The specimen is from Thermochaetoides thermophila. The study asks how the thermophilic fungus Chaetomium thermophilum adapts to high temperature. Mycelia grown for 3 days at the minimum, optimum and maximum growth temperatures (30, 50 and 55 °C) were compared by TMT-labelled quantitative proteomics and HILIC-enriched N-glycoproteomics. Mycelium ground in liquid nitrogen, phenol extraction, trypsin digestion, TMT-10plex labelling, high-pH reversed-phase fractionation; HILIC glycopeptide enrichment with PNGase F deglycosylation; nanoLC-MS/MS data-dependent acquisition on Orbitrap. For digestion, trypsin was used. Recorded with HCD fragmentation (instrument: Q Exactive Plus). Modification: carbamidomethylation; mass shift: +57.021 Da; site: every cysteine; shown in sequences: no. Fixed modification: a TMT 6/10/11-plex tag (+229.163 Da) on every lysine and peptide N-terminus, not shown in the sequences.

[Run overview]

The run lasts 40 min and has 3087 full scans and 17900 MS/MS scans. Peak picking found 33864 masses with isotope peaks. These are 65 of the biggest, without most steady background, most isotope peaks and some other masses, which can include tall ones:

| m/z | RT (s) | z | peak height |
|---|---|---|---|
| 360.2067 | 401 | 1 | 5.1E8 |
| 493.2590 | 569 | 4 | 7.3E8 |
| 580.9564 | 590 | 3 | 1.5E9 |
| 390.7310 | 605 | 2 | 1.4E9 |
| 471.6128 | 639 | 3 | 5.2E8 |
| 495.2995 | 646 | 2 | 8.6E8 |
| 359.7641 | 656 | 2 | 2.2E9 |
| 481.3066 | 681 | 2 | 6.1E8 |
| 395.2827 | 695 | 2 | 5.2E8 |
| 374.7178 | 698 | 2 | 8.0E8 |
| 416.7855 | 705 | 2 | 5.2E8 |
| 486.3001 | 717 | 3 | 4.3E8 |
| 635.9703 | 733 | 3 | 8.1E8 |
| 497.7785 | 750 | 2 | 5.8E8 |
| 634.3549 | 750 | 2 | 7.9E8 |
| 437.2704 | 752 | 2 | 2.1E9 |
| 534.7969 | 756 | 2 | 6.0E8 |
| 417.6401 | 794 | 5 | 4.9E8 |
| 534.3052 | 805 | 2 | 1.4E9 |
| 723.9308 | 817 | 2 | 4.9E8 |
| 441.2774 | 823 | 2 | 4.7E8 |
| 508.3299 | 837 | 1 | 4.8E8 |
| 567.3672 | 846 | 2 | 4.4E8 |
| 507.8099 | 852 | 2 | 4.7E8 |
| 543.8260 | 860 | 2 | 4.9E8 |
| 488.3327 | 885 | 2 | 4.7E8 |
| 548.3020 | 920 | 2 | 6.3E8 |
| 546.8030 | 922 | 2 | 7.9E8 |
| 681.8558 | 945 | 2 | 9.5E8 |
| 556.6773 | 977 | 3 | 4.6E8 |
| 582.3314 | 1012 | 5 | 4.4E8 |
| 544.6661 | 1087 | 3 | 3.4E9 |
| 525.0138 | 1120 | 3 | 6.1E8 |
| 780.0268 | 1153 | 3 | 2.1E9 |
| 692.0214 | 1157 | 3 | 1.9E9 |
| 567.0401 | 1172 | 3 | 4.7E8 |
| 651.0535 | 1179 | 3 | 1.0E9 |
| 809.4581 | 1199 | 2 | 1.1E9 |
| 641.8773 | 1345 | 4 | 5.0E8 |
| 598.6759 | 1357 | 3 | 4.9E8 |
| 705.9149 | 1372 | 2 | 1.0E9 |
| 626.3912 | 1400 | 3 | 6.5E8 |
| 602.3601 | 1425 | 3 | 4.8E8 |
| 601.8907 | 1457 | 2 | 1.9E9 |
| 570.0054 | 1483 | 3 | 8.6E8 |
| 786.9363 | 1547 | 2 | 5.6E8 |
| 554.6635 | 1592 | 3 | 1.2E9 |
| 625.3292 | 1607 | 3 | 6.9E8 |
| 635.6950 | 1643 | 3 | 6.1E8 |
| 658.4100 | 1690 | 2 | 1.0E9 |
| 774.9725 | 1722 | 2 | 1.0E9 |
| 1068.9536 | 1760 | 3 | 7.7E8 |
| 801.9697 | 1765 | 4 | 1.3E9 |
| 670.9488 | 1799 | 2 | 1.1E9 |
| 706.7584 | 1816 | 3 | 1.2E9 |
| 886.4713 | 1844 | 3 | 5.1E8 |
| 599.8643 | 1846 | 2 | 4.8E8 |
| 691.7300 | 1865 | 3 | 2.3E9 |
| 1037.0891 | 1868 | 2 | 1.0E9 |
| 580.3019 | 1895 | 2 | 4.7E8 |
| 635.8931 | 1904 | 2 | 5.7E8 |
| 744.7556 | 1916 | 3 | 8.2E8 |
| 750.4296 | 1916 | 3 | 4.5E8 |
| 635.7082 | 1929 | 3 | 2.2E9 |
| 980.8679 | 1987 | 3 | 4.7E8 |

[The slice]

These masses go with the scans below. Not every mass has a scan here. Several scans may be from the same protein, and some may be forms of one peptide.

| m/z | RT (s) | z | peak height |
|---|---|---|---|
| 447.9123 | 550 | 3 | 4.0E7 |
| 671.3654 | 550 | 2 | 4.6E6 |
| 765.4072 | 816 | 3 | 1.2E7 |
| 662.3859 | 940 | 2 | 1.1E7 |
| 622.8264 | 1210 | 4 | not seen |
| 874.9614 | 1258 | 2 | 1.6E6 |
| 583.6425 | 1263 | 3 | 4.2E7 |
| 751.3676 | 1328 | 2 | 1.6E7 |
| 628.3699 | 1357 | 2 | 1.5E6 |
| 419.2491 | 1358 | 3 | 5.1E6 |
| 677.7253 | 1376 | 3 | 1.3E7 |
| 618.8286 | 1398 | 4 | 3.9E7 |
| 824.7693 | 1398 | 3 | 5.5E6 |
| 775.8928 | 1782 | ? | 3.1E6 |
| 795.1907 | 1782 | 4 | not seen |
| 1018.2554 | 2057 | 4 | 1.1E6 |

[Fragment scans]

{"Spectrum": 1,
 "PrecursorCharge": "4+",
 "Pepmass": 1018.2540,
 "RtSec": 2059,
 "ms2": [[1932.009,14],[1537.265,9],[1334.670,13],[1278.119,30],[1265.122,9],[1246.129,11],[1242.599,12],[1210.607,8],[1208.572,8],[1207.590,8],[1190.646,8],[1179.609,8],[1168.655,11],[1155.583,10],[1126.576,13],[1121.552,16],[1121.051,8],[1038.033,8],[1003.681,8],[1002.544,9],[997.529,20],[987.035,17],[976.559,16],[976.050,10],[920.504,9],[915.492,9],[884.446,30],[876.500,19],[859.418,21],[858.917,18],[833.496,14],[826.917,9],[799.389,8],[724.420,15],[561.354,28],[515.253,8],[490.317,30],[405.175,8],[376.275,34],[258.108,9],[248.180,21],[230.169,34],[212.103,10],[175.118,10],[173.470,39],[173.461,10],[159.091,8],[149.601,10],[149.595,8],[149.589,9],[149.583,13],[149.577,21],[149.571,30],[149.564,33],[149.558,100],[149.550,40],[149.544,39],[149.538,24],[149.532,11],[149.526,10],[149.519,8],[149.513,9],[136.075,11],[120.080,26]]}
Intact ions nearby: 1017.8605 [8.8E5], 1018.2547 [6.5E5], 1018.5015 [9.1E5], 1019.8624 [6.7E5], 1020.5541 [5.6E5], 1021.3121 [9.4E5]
Identified fragments: 376.275 = y1; 490.317 = y2; 561.354 = y3; 724.420 = y4; 884.446 = y5; 997.529 = y6; 1126.576 = y7; 876.500 = b5; 858.917 = b12^2+; 1121.051 = b17^2+; 1242.599 = b20^2+; 1278.119 = b21^2+; 1334.670 = b22^2+; 405.175 = internal FQE; 120.080 = F immonium; 136.075 = Y immonium; 230.169 = tag ion; 859.418 = b12^2+ iso1; 1121.552 = b17^2+ iso1
First choice: YQLELFSMM(ox)N(deam)GRPPTTQTAAAIFQEICYANK selected as M+1
Certainty: 90%
Protein: Proteasome subunit beta (CTHT_0000100, G0RXR3, Chaetomium thermophilum)

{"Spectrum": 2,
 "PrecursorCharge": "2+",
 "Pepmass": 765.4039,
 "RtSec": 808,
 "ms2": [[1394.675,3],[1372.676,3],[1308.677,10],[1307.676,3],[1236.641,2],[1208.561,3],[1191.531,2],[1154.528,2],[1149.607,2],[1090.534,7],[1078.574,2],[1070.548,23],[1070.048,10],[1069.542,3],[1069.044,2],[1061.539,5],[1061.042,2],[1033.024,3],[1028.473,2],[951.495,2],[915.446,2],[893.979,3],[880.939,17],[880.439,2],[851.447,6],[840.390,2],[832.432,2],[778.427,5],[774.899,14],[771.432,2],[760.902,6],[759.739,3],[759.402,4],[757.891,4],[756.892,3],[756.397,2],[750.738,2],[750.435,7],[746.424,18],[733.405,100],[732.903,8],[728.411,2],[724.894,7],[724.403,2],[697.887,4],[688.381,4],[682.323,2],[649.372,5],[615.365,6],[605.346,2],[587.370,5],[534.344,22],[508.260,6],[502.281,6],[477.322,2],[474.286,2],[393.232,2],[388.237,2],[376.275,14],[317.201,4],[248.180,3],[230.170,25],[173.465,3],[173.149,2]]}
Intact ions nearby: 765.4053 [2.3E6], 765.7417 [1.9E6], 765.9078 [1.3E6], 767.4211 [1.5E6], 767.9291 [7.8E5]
Identified fragments: 376.275 = y1; 605.346 = y3; 915.446 = y5; 317.201 = b1; 388.237 = b2; 502.281 = b3; 615.365 = b4; 778.427 = b5; 1154.528 = b8; 688.381 = y4-64; 851.447 = y5-64; 1078.574 = y7-64; 1149.607 = y8-64; 1090.534 = b8-64; 474.286 = a3; 587.370 = a4; 750.435 = a5; 733.405 = p-64^2+; 756.397 = p-18^2+; 756.892 = p-17^2+; 230.170 = tag ion
First choice: SANIYM(ox)NDK
Certainty: 90%
Protein: cysteine--tRNA ligase (CTHT_0064250, G0SEM2, Chaetomium thermophilum)

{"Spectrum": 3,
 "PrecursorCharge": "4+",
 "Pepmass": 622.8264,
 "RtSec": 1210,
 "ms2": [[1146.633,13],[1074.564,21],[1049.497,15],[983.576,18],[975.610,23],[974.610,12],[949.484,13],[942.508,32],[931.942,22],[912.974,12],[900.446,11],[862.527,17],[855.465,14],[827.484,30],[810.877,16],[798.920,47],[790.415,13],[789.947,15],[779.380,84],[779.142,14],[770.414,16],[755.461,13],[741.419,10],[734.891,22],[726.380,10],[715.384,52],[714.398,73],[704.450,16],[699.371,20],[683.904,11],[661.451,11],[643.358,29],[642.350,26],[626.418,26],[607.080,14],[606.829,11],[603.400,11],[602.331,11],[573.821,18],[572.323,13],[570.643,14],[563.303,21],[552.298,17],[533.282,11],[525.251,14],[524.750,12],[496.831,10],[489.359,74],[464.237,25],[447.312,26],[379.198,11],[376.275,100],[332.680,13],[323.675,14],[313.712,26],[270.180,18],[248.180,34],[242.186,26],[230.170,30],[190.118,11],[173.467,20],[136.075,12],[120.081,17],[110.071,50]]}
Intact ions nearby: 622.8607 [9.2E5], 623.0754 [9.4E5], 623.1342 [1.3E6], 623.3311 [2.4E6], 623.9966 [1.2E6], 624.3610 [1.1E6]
Identified fragments: 376.275 = y1; 489.359 = y2; 626.418 = y3; 313.712 = y3^2+; 755.461 = y4; 983.576 = y6; 1146.633 = y7; 573.821 = y7^2+; 642.350 = y8^2+; 699.371 = y9^2+; 734.891 = y10^2+; 770.414 = y11^2+; 798.920 = y12^2+; 855.465 = y13^2+; 570.643 = y13^3+; 912.974 = y14^2+; 464.237 = b2; 563.303 = b3; 779.380 = b5; 949.484 = b7; 810.877 = b13^2+; 931.942 = b15^2+; 726.380 = y10-17^2+; 715.384 = b5-64; 606.829 = p-64^4+; 110.071 = H immonium; 136.075 = Y immonium; 230.170 = tag ion; 607.080 = p-64^4+ iso1
First choice: SM(ox)VTDLGAANHYDLEHLK
Certainty: 99%
Protein: Adenosine kinase (CTHT_0023100, G0S4P9, Chaetomium thermophilum)

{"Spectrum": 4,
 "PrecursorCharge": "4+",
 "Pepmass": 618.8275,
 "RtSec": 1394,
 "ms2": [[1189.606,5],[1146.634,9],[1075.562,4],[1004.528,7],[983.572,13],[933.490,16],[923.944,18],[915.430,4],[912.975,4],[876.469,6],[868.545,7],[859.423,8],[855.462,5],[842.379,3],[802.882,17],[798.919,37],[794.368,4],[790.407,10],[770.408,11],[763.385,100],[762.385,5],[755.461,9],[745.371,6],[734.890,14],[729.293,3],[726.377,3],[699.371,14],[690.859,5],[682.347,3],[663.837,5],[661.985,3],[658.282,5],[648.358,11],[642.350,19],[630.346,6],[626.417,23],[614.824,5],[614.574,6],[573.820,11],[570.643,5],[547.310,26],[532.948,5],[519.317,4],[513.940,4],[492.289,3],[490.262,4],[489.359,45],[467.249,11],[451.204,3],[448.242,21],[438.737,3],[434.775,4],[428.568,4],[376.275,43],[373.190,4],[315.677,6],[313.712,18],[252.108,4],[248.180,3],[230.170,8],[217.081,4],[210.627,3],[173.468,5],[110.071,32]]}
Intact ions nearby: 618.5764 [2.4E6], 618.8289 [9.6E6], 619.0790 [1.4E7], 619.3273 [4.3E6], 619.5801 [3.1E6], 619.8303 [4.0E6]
Against scan 3, this peptide measures about 16.00 Da lighter. The peaks in common include scan 3's y8^2+, y9^2+, y10^2+, y11^2+, y12^2+, y13^2+, y13^3+ and y14^2+. Moved by the same mass, divided by the ion's charge: that scan's b2 to 448.242, b3 to 547.310, b5 to 763.385, b7 to 933.490, b13^2+ to 802.882.
Identified fragments: 376.275 = y1; 489.359 = y2; 626.417 = y3; 313.712 = y3^2+; 755.461 = y4; 868.545 = y5; 434.775 = y5^2+; 983.572 = y6; 492.289 = y6^2+; 1146.634 = y7; 573.820 = y7^2+; 642.350 = y8^2+; 428.568 = y8^3+; 699.371 = y9^2+; 734.890 = y10^2+; 490.262 = y10^3+; 770.408 = y11^2+; 513.940 = y11^3+; 798.919 = y12^2+; 532.948 = y12^3+; 855.462 = y13^2+; 570.643 = y13^3+; 912.975 = y14^2+; 448.242 = b2; 547.310 = b3; 648.358 = b4; 763.385 = b5; 876.469 = b6; 933.490 = b7; 1004.528 = b8; 1075.562 = b9; 1189.606 = b10; 663.837 = b11^2+; 745.371 = b12^2+; 802.882 = b13^2+; 859.423 = b14^2+; 923.944 = b15^2+; 661.985 = b16^3+; 690.859 = y9-17^2+; 726.377 = y10-17^2+; 790.407 = y12-17^2+; 630.346 = b4-18; 794.368 = b13-17^2+; 915.430 = b15-17^2+; 519.317 = a3; 614.574 = p-17^4+; 217.081 = internal TD; 252.108 = internal NH; 110.071 = H immonium; 230.170 = tag ion; 614.824 = p-17^4+ iso1
First choice: SMVTDLGAANHYDLEHLK
Certainty: 99%
Protein: Adenosine kinase (CTHT_0023100, G0S4P9, Chaetomium thermophilum)

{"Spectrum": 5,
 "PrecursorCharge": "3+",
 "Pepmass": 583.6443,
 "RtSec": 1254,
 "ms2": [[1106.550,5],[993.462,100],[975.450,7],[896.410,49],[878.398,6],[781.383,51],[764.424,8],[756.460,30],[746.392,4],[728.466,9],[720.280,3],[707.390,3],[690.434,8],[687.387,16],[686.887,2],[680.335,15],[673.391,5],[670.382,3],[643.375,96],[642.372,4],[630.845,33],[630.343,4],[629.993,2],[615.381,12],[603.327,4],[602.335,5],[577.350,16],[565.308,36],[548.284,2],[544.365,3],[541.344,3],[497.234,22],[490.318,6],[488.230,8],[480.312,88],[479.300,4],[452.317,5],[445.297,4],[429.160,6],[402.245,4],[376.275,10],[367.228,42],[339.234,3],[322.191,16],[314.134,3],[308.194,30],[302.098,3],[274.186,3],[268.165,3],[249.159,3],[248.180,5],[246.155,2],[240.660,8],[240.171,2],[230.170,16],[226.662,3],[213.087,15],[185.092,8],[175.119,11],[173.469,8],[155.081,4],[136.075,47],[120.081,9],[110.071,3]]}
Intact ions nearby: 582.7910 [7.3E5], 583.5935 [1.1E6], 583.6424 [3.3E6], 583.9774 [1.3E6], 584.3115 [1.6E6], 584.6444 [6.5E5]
Identified fragments: 175.119 = y1; 274.186 = y2; 402.245 = y3; 565.308 = y4; 680.335 = y5; 781.383 = y6; 896.410 = y7; 993.462 = y8; 497.234 = y8^2+; 1106.550 = y9; 367.228 = b1; 480.312 = b2; 240.660 = b2^2+; 643.375 = b3; 322.191 = b3^2+; 756.460 = b4; 548.284 = y4-17; 878.398 = y7-18; 975.450 = y8-18; 488.230 = y8-18^2+; 339.234 = a1; 452.317 = a2; 615.381 = a3; 728.466 = a4; 185.092 = internal PD-28; 213.087 = internal PD; 314.134 = internal PDT; 429.160 = internal PDTD; 720.280 = internal PDTDYQ; 110.071 = H immonium; 136.075 = Y immonium; 230.170 = tag ion
First choice: HLYLPDTDYQVR
Certainty: 99%
Protein: Proteasome subunit beta (CTHT_0000100, G0RXR3, Chaetomium thermophilum)

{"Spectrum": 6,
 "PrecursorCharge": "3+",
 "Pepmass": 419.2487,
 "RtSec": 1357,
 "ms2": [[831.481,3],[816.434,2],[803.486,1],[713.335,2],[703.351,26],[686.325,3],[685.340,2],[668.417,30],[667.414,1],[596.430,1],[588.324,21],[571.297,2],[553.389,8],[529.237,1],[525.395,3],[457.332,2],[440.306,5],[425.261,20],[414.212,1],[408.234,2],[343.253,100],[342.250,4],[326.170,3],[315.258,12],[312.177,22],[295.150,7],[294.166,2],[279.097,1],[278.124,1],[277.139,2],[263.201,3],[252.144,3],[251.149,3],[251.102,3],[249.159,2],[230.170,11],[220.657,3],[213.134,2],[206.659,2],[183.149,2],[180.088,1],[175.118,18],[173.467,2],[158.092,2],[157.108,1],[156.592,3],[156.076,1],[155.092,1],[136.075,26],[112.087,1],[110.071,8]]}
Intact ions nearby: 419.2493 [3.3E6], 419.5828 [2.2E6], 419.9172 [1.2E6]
Identified fragments: 175.118 = y1; 312.177 = y2; 156.592 = y2^2+; 425.261 = y3; 213.134 = y3^2+; 588.324 = y4; 703.351 = y5; 816.434 = y6; 343.253 = b1; 440.306 = b2; 553.389 = b3; 668.417 = b4; 831.481 = b5; 157.108 = y1-18; 158.092 = y1-17; 294.166 = y2-18; 295.150 = y2-17; 408.234 = y3-17; 571.297 = y4-17; 685.340 = y5-18; 686.325 = y5-17; 315.258 = a1; 525.395 = a3; 803.486 = a5; 251.102 = internal DY-28; 251.149 = internal LH; 279.097 = internal DY; 326.170 = internal PID; 414.212 = internal YLH; 529.237 = internal DYLH; 110.071 = H immonium; 112.087 = R-17 immonium; 136.075 = Y immonium; 230.170 = tag ion
First choice: LPIDYLHR
Certainty: 99%
Protein: mRNA-capping enzyme subunit beta (CTHT_0018180, G0S2R4, Chaetomium thermophilum)

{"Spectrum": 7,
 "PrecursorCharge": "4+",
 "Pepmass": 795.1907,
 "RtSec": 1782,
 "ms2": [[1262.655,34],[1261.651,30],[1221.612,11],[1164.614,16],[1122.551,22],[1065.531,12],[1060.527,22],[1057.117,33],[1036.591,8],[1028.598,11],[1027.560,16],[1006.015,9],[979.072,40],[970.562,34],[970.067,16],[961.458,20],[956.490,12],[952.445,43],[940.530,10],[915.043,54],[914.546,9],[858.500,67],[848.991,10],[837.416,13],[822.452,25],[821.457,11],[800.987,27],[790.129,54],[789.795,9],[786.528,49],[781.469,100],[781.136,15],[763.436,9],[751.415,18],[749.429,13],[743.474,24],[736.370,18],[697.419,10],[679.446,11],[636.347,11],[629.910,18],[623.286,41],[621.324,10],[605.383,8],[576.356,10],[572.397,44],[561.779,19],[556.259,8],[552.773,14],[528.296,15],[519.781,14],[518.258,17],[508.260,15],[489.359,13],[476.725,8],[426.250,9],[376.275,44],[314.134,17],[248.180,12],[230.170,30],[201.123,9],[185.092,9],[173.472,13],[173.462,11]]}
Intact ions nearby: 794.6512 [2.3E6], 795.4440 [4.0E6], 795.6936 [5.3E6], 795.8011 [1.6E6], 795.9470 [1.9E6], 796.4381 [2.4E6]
Identified fragments: 376.275 = y1; 489.359 = y2; 786.528 = y5; 572.397 = y6^2+; 629.910 = y7^2+; 679.446 = y8^2+; 743.474 = y9^2+; 800.987 = y10^2+; 858.500 = y11^2+; 915.043 = y12^2+; 979.072 = y13^2+; 1028.598 = y14^2+; 1057.117 = y15^2+; 508.260 = b2; 623.286 = b3; 736.370 = b4; 837.416 = b5; 952.445 = b6; 1065.531 = b7; 1122.551 = b8; 1221.612 = b9; 970.067 = y13-18^2+; 970.562 = y13-17^2+; 185.092 = internal PS; 201.123 = internal SL; 230.170 = tag ion
First choice: DYDLTDLGVQLDDQVDKPSLIK
Certainty: 99%
Protein: cysteine--tRNA ligase (CTHT_0064250, G0SEM2, Chaetomium thermophilum)

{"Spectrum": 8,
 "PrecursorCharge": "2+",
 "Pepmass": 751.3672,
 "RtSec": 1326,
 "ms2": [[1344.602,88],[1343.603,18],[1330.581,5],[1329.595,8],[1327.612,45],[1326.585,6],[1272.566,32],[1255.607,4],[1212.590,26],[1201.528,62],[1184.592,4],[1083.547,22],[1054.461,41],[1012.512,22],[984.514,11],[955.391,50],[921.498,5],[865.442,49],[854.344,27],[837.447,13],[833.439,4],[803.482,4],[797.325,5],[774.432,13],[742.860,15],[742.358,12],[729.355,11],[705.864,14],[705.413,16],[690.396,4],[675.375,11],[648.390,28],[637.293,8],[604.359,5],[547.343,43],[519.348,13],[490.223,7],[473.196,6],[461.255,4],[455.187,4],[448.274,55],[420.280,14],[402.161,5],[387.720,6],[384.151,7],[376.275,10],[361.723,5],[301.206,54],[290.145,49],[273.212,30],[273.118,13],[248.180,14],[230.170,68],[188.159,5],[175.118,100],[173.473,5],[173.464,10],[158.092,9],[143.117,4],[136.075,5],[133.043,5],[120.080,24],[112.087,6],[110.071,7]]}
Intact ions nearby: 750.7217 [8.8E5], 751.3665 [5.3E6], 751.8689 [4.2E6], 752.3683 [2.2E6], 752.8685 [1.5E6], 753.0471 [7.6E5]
Identified fragments: 175.118 = y1; 290.145 = y2; 490.223 = y4; 637.293 = y5; 797.325 = y6; 854.344 = y7; 955.391 = y8; 1054.461 = y9; 1201.528 = y10; 301.206 = b1; 448.274 = b2; 547.343 = b3; 648.390 = b4; 705.413 = b5; 865.442 = b6; 1012.512 = b7; 1083.547 = b8; 1212.590 = b9; 1327.612 = b10; 158.092 = y1-17; 273.118 = y2-17; 402.161 = y3-17; 473.196 = y4-17; 273.212 = a1; 420.280 = a2; 519.348 = a3; 837.447 = a6; 984.514 = a7; 1184.592 = a9; 742.358 = p-18^2+; 742.860 = p-17^2+; 112.087 = R-17 immonium; 120.080 = F immonium; 133.043 = C(cam) immonium; 230.170 = tag ion
First choice: AFVTGCFAEDR
Certainty: 99%
Protein: Putative heme binding protein (CTHT_0015300, G0S1Y5, Chaetomium thermophilum)

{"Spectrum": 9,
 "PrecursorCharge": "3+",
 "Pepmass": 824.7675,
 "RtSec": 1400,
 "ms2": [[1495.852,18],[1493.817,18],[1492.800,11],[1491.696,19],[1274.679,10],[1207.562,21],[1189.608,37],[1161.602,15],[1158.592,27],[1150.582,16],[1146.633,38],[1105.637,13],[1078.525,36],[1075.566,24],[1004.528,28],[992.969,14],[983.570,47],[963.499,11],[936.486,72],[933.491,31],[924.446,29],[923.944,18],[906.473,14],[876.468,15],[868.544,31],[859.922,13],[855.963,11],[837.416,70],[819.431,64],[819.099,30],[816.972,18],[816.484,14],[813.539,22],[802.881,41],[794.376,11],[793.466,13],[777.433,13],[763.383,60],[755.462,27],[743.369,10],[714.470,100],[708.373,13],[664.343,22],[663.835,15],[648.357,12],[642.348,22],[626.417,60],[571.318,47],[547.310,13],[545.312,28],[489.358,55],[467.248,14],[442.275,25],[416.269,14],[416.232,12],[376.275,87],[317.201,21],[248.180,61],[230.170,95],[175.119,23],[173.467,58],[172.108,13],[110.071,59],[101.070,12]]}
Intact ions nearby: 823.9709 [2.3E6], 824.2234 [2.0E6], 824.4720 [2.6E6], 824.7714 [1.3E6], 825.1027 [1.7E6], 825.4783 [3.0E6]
The same neutral mass as scan 4, at another charge and at about the same time. Shared peaks include scan 4's y1, y2, y3, y4, y5, y6, y7 and y8^2+.
Identified fragments: 376.275 = y1; 489.358 = y2; 626.417 = y3; 755.462 = y4; 868.544 = y5; 983.570 = y6; 1146.633 = y7; 642.348 = y8^2+; 963.499 = y15^2+; 317.201 = b1; 547.310 = b3; 648.357 = b4; 763.383 = b5; 876.468 = b6; 933.491 = b7; 1004.528 = b8; 1075.566 = b9; 1189.608 = b10; 663.835 = b11^2+; 802.881 = b13^2+; 923.944 = b15^2+; 819.099 = p-17^3+; 110.071 = H immonium; 230.170 = tag ion; 819.431 = p-17^3+ iso1; 924.446 = b15^2+ iso1
First choice: SMVTDLGAANHYDLEHLK
Certainty: 99%
Protein: Adenosine kinase (CTHT_0023100, G0S4P9, Chaetomium thermophilum)

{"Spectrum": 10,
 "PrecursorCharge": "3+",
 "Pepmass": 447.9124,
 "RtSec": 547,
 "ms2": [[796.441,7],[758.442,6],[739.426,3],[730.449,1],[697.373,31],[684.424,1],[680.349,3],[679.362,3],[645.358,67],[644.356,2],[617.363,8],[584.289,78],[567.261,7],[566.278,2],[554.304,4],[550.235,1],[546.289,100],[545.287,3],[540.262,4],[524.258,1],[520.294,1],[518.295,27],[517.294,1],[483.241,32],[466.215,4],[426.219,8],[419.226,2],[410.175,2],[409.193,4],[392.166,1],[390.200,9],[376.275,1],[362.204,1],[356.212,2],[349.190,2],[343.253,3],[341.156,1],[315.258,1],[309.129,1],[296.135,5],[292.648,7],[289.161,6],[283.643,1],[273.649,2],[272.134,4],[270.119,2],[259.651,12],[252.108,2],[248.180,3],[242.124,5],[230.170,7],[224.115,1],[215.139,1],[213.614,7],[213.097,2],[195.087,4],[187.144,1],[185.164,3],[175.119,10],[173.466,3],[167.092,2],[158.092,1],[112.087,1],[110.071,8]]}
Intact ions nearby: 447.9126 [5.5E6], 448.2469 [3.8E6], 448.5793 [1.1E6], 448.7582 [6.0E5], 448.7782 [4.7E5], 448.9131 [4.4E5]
Identified fragments: 175.119 = y1; 289.161 = y2; 426.219 = y3; 213.614 = y3^2+; 483.241 = y4; 242.124 = y4^2+; 584.289 = y5; 292.648 = y5^2+; 697.373 = y6; 349.190 = y6^2+; 796.441 = y7; 390.200 = b1; 546.289 = b3; 645.358 = b4; 758.442 = b5; 158.092 = y1-17; 272.134 = y2-17; 409.193 = y3-17; 466.215 = y4-17; 566.278 = y5-18; 567.261 = y5-17; 283.643 = y5-18^2+; 679.362 = y6-18; 680.349 = y6-17; 362.204 = a1; 419.226 = a2; 518.295 = a3; 617.363 = a4; 730.449 = a5; 167.092 = internal GH-28; 187.144 = internal IT-28; 195.087 = internal GH; 215.139 = internal IT; 224.115 = internal HN-28; 252.108 = internal HN; 296.135 = internal TGH; 309.129 = internal GHN; 410.175 = internal TGHN; 110.071 = H immonium; 112.087 = R-17 immonium; 230.170 = tag ion
First choice: CGVVITGHNR
Certainty: 99%
Protein: Adenosine kinase (CTHT_0023100, G0S4P9, Chaetomium thermophilum)

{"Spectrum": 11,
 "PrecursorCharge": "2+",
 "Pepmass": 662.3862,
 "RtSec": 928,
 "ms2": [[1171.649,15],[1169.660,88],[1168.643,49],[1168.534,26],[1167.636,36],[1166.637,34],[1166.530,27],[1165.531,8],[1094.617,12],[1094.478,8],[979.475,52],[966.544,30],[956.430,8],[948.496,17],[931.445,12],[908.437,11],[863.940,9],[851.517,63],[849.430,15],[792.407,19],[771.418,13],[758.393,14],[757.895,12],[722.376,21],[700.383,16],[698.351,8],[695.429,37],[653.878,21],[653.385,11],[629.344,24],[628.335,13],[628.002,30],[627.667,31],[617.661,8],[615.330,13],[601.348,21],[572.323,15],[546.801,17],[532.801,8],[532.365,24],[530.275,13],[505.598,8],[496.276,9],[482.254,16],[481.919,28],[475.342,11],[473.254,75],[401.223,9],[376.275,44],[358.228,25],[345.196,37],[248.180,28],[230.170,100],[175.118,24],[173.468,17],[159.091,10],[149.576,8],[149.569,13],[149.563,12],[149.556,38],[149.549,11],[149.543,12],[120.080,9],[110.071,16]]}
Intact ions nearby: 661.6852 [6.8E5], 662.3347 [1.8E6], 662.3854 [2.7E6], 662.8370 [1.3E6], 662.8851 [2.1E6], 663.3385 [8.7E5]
Identified fragments: 376.275 = y1; 475.342 = y2; 532.365 = y3; 695.429 = y4; 851.517 = y6; 966.544 = y7; 358.228 = b1; 473.254 = b2; 530.275 = b3; 629.344 = b4; 792.407 = b5; 849.430 = b6; 948.496 = b7; 601.348 = a4; 653.385 = p-18^2+; 653.878 = p-17^2+; 230.170 = tag ion
First choice: QN(deam)GVYGVK
Certainty: 99%
Protein: dihydroorotase (CTHT_0063400, G0SED9, Chaetomium thermophilum)

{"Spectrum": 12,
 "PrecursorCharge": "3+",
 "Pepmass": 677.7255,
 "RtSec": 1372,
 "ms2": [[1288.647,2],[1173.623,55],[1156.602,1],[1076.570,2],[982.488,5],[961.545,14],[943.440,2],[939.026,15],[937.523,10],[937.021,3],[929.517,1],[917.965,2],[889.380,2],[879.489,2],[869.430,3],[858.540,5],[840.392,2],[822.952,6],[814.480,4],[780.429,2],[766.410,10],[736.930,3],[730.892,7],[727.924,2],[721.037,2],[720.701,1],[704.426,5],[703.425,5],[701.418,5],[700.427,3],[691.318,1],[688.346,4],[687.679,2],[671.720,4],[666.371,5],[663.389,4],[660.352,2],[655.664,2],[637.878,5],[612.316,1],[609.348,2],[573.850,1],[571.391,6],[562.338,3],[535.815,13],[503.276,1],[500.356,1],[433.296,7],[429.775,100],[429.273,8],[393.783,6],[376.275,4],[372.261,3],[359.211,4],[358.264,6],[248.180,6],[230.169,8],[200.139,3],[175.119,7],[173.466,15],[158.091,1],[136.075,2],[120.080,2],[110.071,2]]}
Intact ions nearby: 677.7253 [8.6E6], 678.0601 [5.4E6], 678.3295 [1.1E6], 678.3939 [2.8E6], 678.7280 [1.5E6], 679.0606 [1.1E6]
Identified fragments: 175.119 = y1; 500.356 = y4; 571.391 = y5; 700.427 = y6; 814.480 = y7; 961.545 = y8; 1076.570 = y9; 1173.623 = y10; 1288.647 = y11; 372.261 = b3^2+; 858.540 = b4; 429.775 = b4^2+; 535.815 = b6^2+; 609.348 = b7^2+; 666.371 = b8^2+; 730.892 = b9^2+; 766.410 = b10^2+; 822.952 = b11^2+; 879.489 = b12^2+; 158.091 = y1-17; 1156.602 = y10-17; 671.720 = p-18^3+; 120.080 = F immonium; 230.169 = tag ion
First choice: KGVDPDFNEALIVR
Certainty: 99%
Protein: Putative GTP-binding protein (CTHT_0028660, G0S7S6, Chaetomium thermophilum)

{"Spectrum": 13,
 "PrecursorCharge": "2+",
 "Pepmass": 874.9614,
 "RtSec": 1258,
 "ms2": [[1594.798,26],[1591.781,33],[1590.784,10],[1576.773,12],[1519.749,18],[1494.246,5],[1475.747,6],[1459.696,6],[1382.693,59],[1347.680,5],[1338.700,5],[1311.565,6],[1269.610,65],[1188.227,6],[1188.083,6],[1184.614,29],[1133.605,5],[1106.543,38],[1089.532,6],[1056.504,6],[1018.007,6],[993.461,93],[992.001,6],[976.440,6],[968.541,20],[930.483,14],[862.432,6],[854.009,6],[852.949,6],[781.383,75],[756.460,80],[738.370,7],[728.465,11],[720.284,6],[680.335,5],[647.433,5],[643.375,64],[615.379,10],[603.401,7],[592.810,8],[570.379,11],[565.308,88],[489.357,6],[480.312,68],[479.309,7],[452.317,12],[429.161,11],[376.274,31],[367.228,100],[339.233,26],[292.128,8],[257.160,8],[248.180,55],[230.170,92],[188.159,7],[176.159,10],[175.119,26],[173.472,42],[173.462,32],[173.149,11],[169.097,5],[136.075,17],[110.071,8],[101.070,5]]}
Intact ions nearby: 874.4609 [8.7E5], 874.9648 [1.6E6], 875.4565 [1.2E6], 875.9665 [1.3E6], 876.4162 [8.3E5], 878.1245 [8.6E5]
Same neutral mass as scan 5, in a different charge state and at about the same time. Shared peaks include that scan's b3, b4, y1, y4, y5, y6, y8 and y9.
Identified fragments: 175.119 = y1; 565.308 = y4; 680.335 = y5; 781.383 = y6; 993.461 = y8; 1106.543 = y9; 1269.610 = y10; 1382.693 = y11; 367.228 = b1; 480.312 = b2; 643.375 = b3; 756.460 = b4; 968.541 = b6; 1184.614 = b8; 592.810 = b8^2+; 1347.680 = b9; 1475.747 = b10; 738.370 = b10^2+; 257.160 = y2-17; 976.440 = y8-17; 339.233 = a1; 452.317 = a2; 615.379 = a3; 728.465 = a4; 292.128 = internal YQ; 429.161 = internal PDTD; 720.284 = internal PDTDYQ; 101.070 = Q immonium; 110.071 = H immonium; 136.075 = Y immonium; 230.170 = tag ion
First choice: HLYLPDTDYQVR
Certainty: 99%
Protein: Proteasome subunit beta (CTHT_0000100, G0RXR3, Chaetomium thermophilum)

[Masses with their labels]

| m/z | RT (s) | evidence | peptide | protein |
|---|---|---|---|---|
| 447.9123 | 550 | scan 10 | CGVVITGHNR | Adenosine kinase (G0S4P9) |
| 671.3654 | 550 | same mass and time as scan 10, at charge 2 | CGVVITGHNR | Adenosine kinase (G0S4P9) |
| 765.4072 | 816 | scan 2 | SANIYM(ox)NDK | cysteine--tRNA ligase (G0SEM2) |
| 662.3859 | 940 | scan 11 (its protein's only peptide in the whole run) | QN(deam)GVYGVK | dihydroorotase (G0SED9) (rests on one peptide) |
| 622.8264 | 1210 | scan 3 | SM(ox)VTDLGAANHYDLEHLK | Adenosine kinase (G0S4P9) |
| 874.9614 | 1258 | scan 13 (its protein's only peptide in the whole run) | HLYLPDTDYQVR | Proteasome subunit beta (G0RXR3) (rests on one peptide) |
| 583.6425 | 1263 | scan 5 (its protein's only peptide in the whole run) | HLYLPDTDYQVR | Proteasome subunit beta (G0RXR3) (rests on one peptide) |
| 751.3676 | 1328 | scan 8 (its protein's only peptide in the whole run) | AFVTGCFAEDR | Putative heme binding protein (G0S1Y5) (rests on one peptide) |
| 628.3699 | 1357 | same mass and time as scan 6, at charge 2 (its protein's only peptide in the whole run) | LPIDYLHR | mRNA-capping enzyme subunit beta (G0S2R4) (rests on one peptide) |
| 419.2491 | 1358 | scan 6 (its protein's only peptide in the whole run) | LPIDYLHR | mRNA-capping enzyme subunit beta (G0S2R4) (rests on one peptide) |
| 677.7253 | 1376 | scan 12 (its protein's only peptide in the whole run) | KGVDPDFNEALIVR | Putative GTP-binding protein (G0S7S6) (rests on one peptide) |
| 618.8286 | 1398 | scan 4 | SMVTDLGAANHYDLEHLK | Adenosine kinase (G0S4P9) |
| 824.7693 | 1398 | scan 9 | SMVTDLGAANHYDLEHLK | Adenosine kinase (G0S4P9) |
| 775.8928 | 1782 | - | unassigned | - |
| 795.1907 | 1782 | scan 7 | DYDLTDLGVQLDDQVDKPSLIK | cysteine--tRNA ligase (G0SEM2) |
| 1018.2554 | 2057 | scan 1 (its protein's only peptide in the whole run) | YQLELFSMM(ox)N(deam)GRPPTTQTAAAIFQEICYANK selected as M+1 | Proteasome subunit beta (G0RXR3) (rests on one peptide) |

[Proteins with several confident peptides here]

- Scans 1, 5 and 13: 2 peptides of Proteasome subunit beta (CTHT_0000100, G0RXR3, Chaetomium thermophilum). These scans cover residues 90-120 and 216-227 of its 229 residues.
- Scans 2 and 7: 2 peptides of cysteine--tRNA ligase (CTHT_0064250, G0SEM2, Chaetomium thermophilum). These scans cover residues 629-637 and 782-803 of its 907 residues.
- Scans 3, 4, 9 and 10: 2 peptides of Adenosine kinase (CTHT_0023100, G0S4P9, Chaetomium thermophilum). These scans cover residues 121-148 of its 348 residues.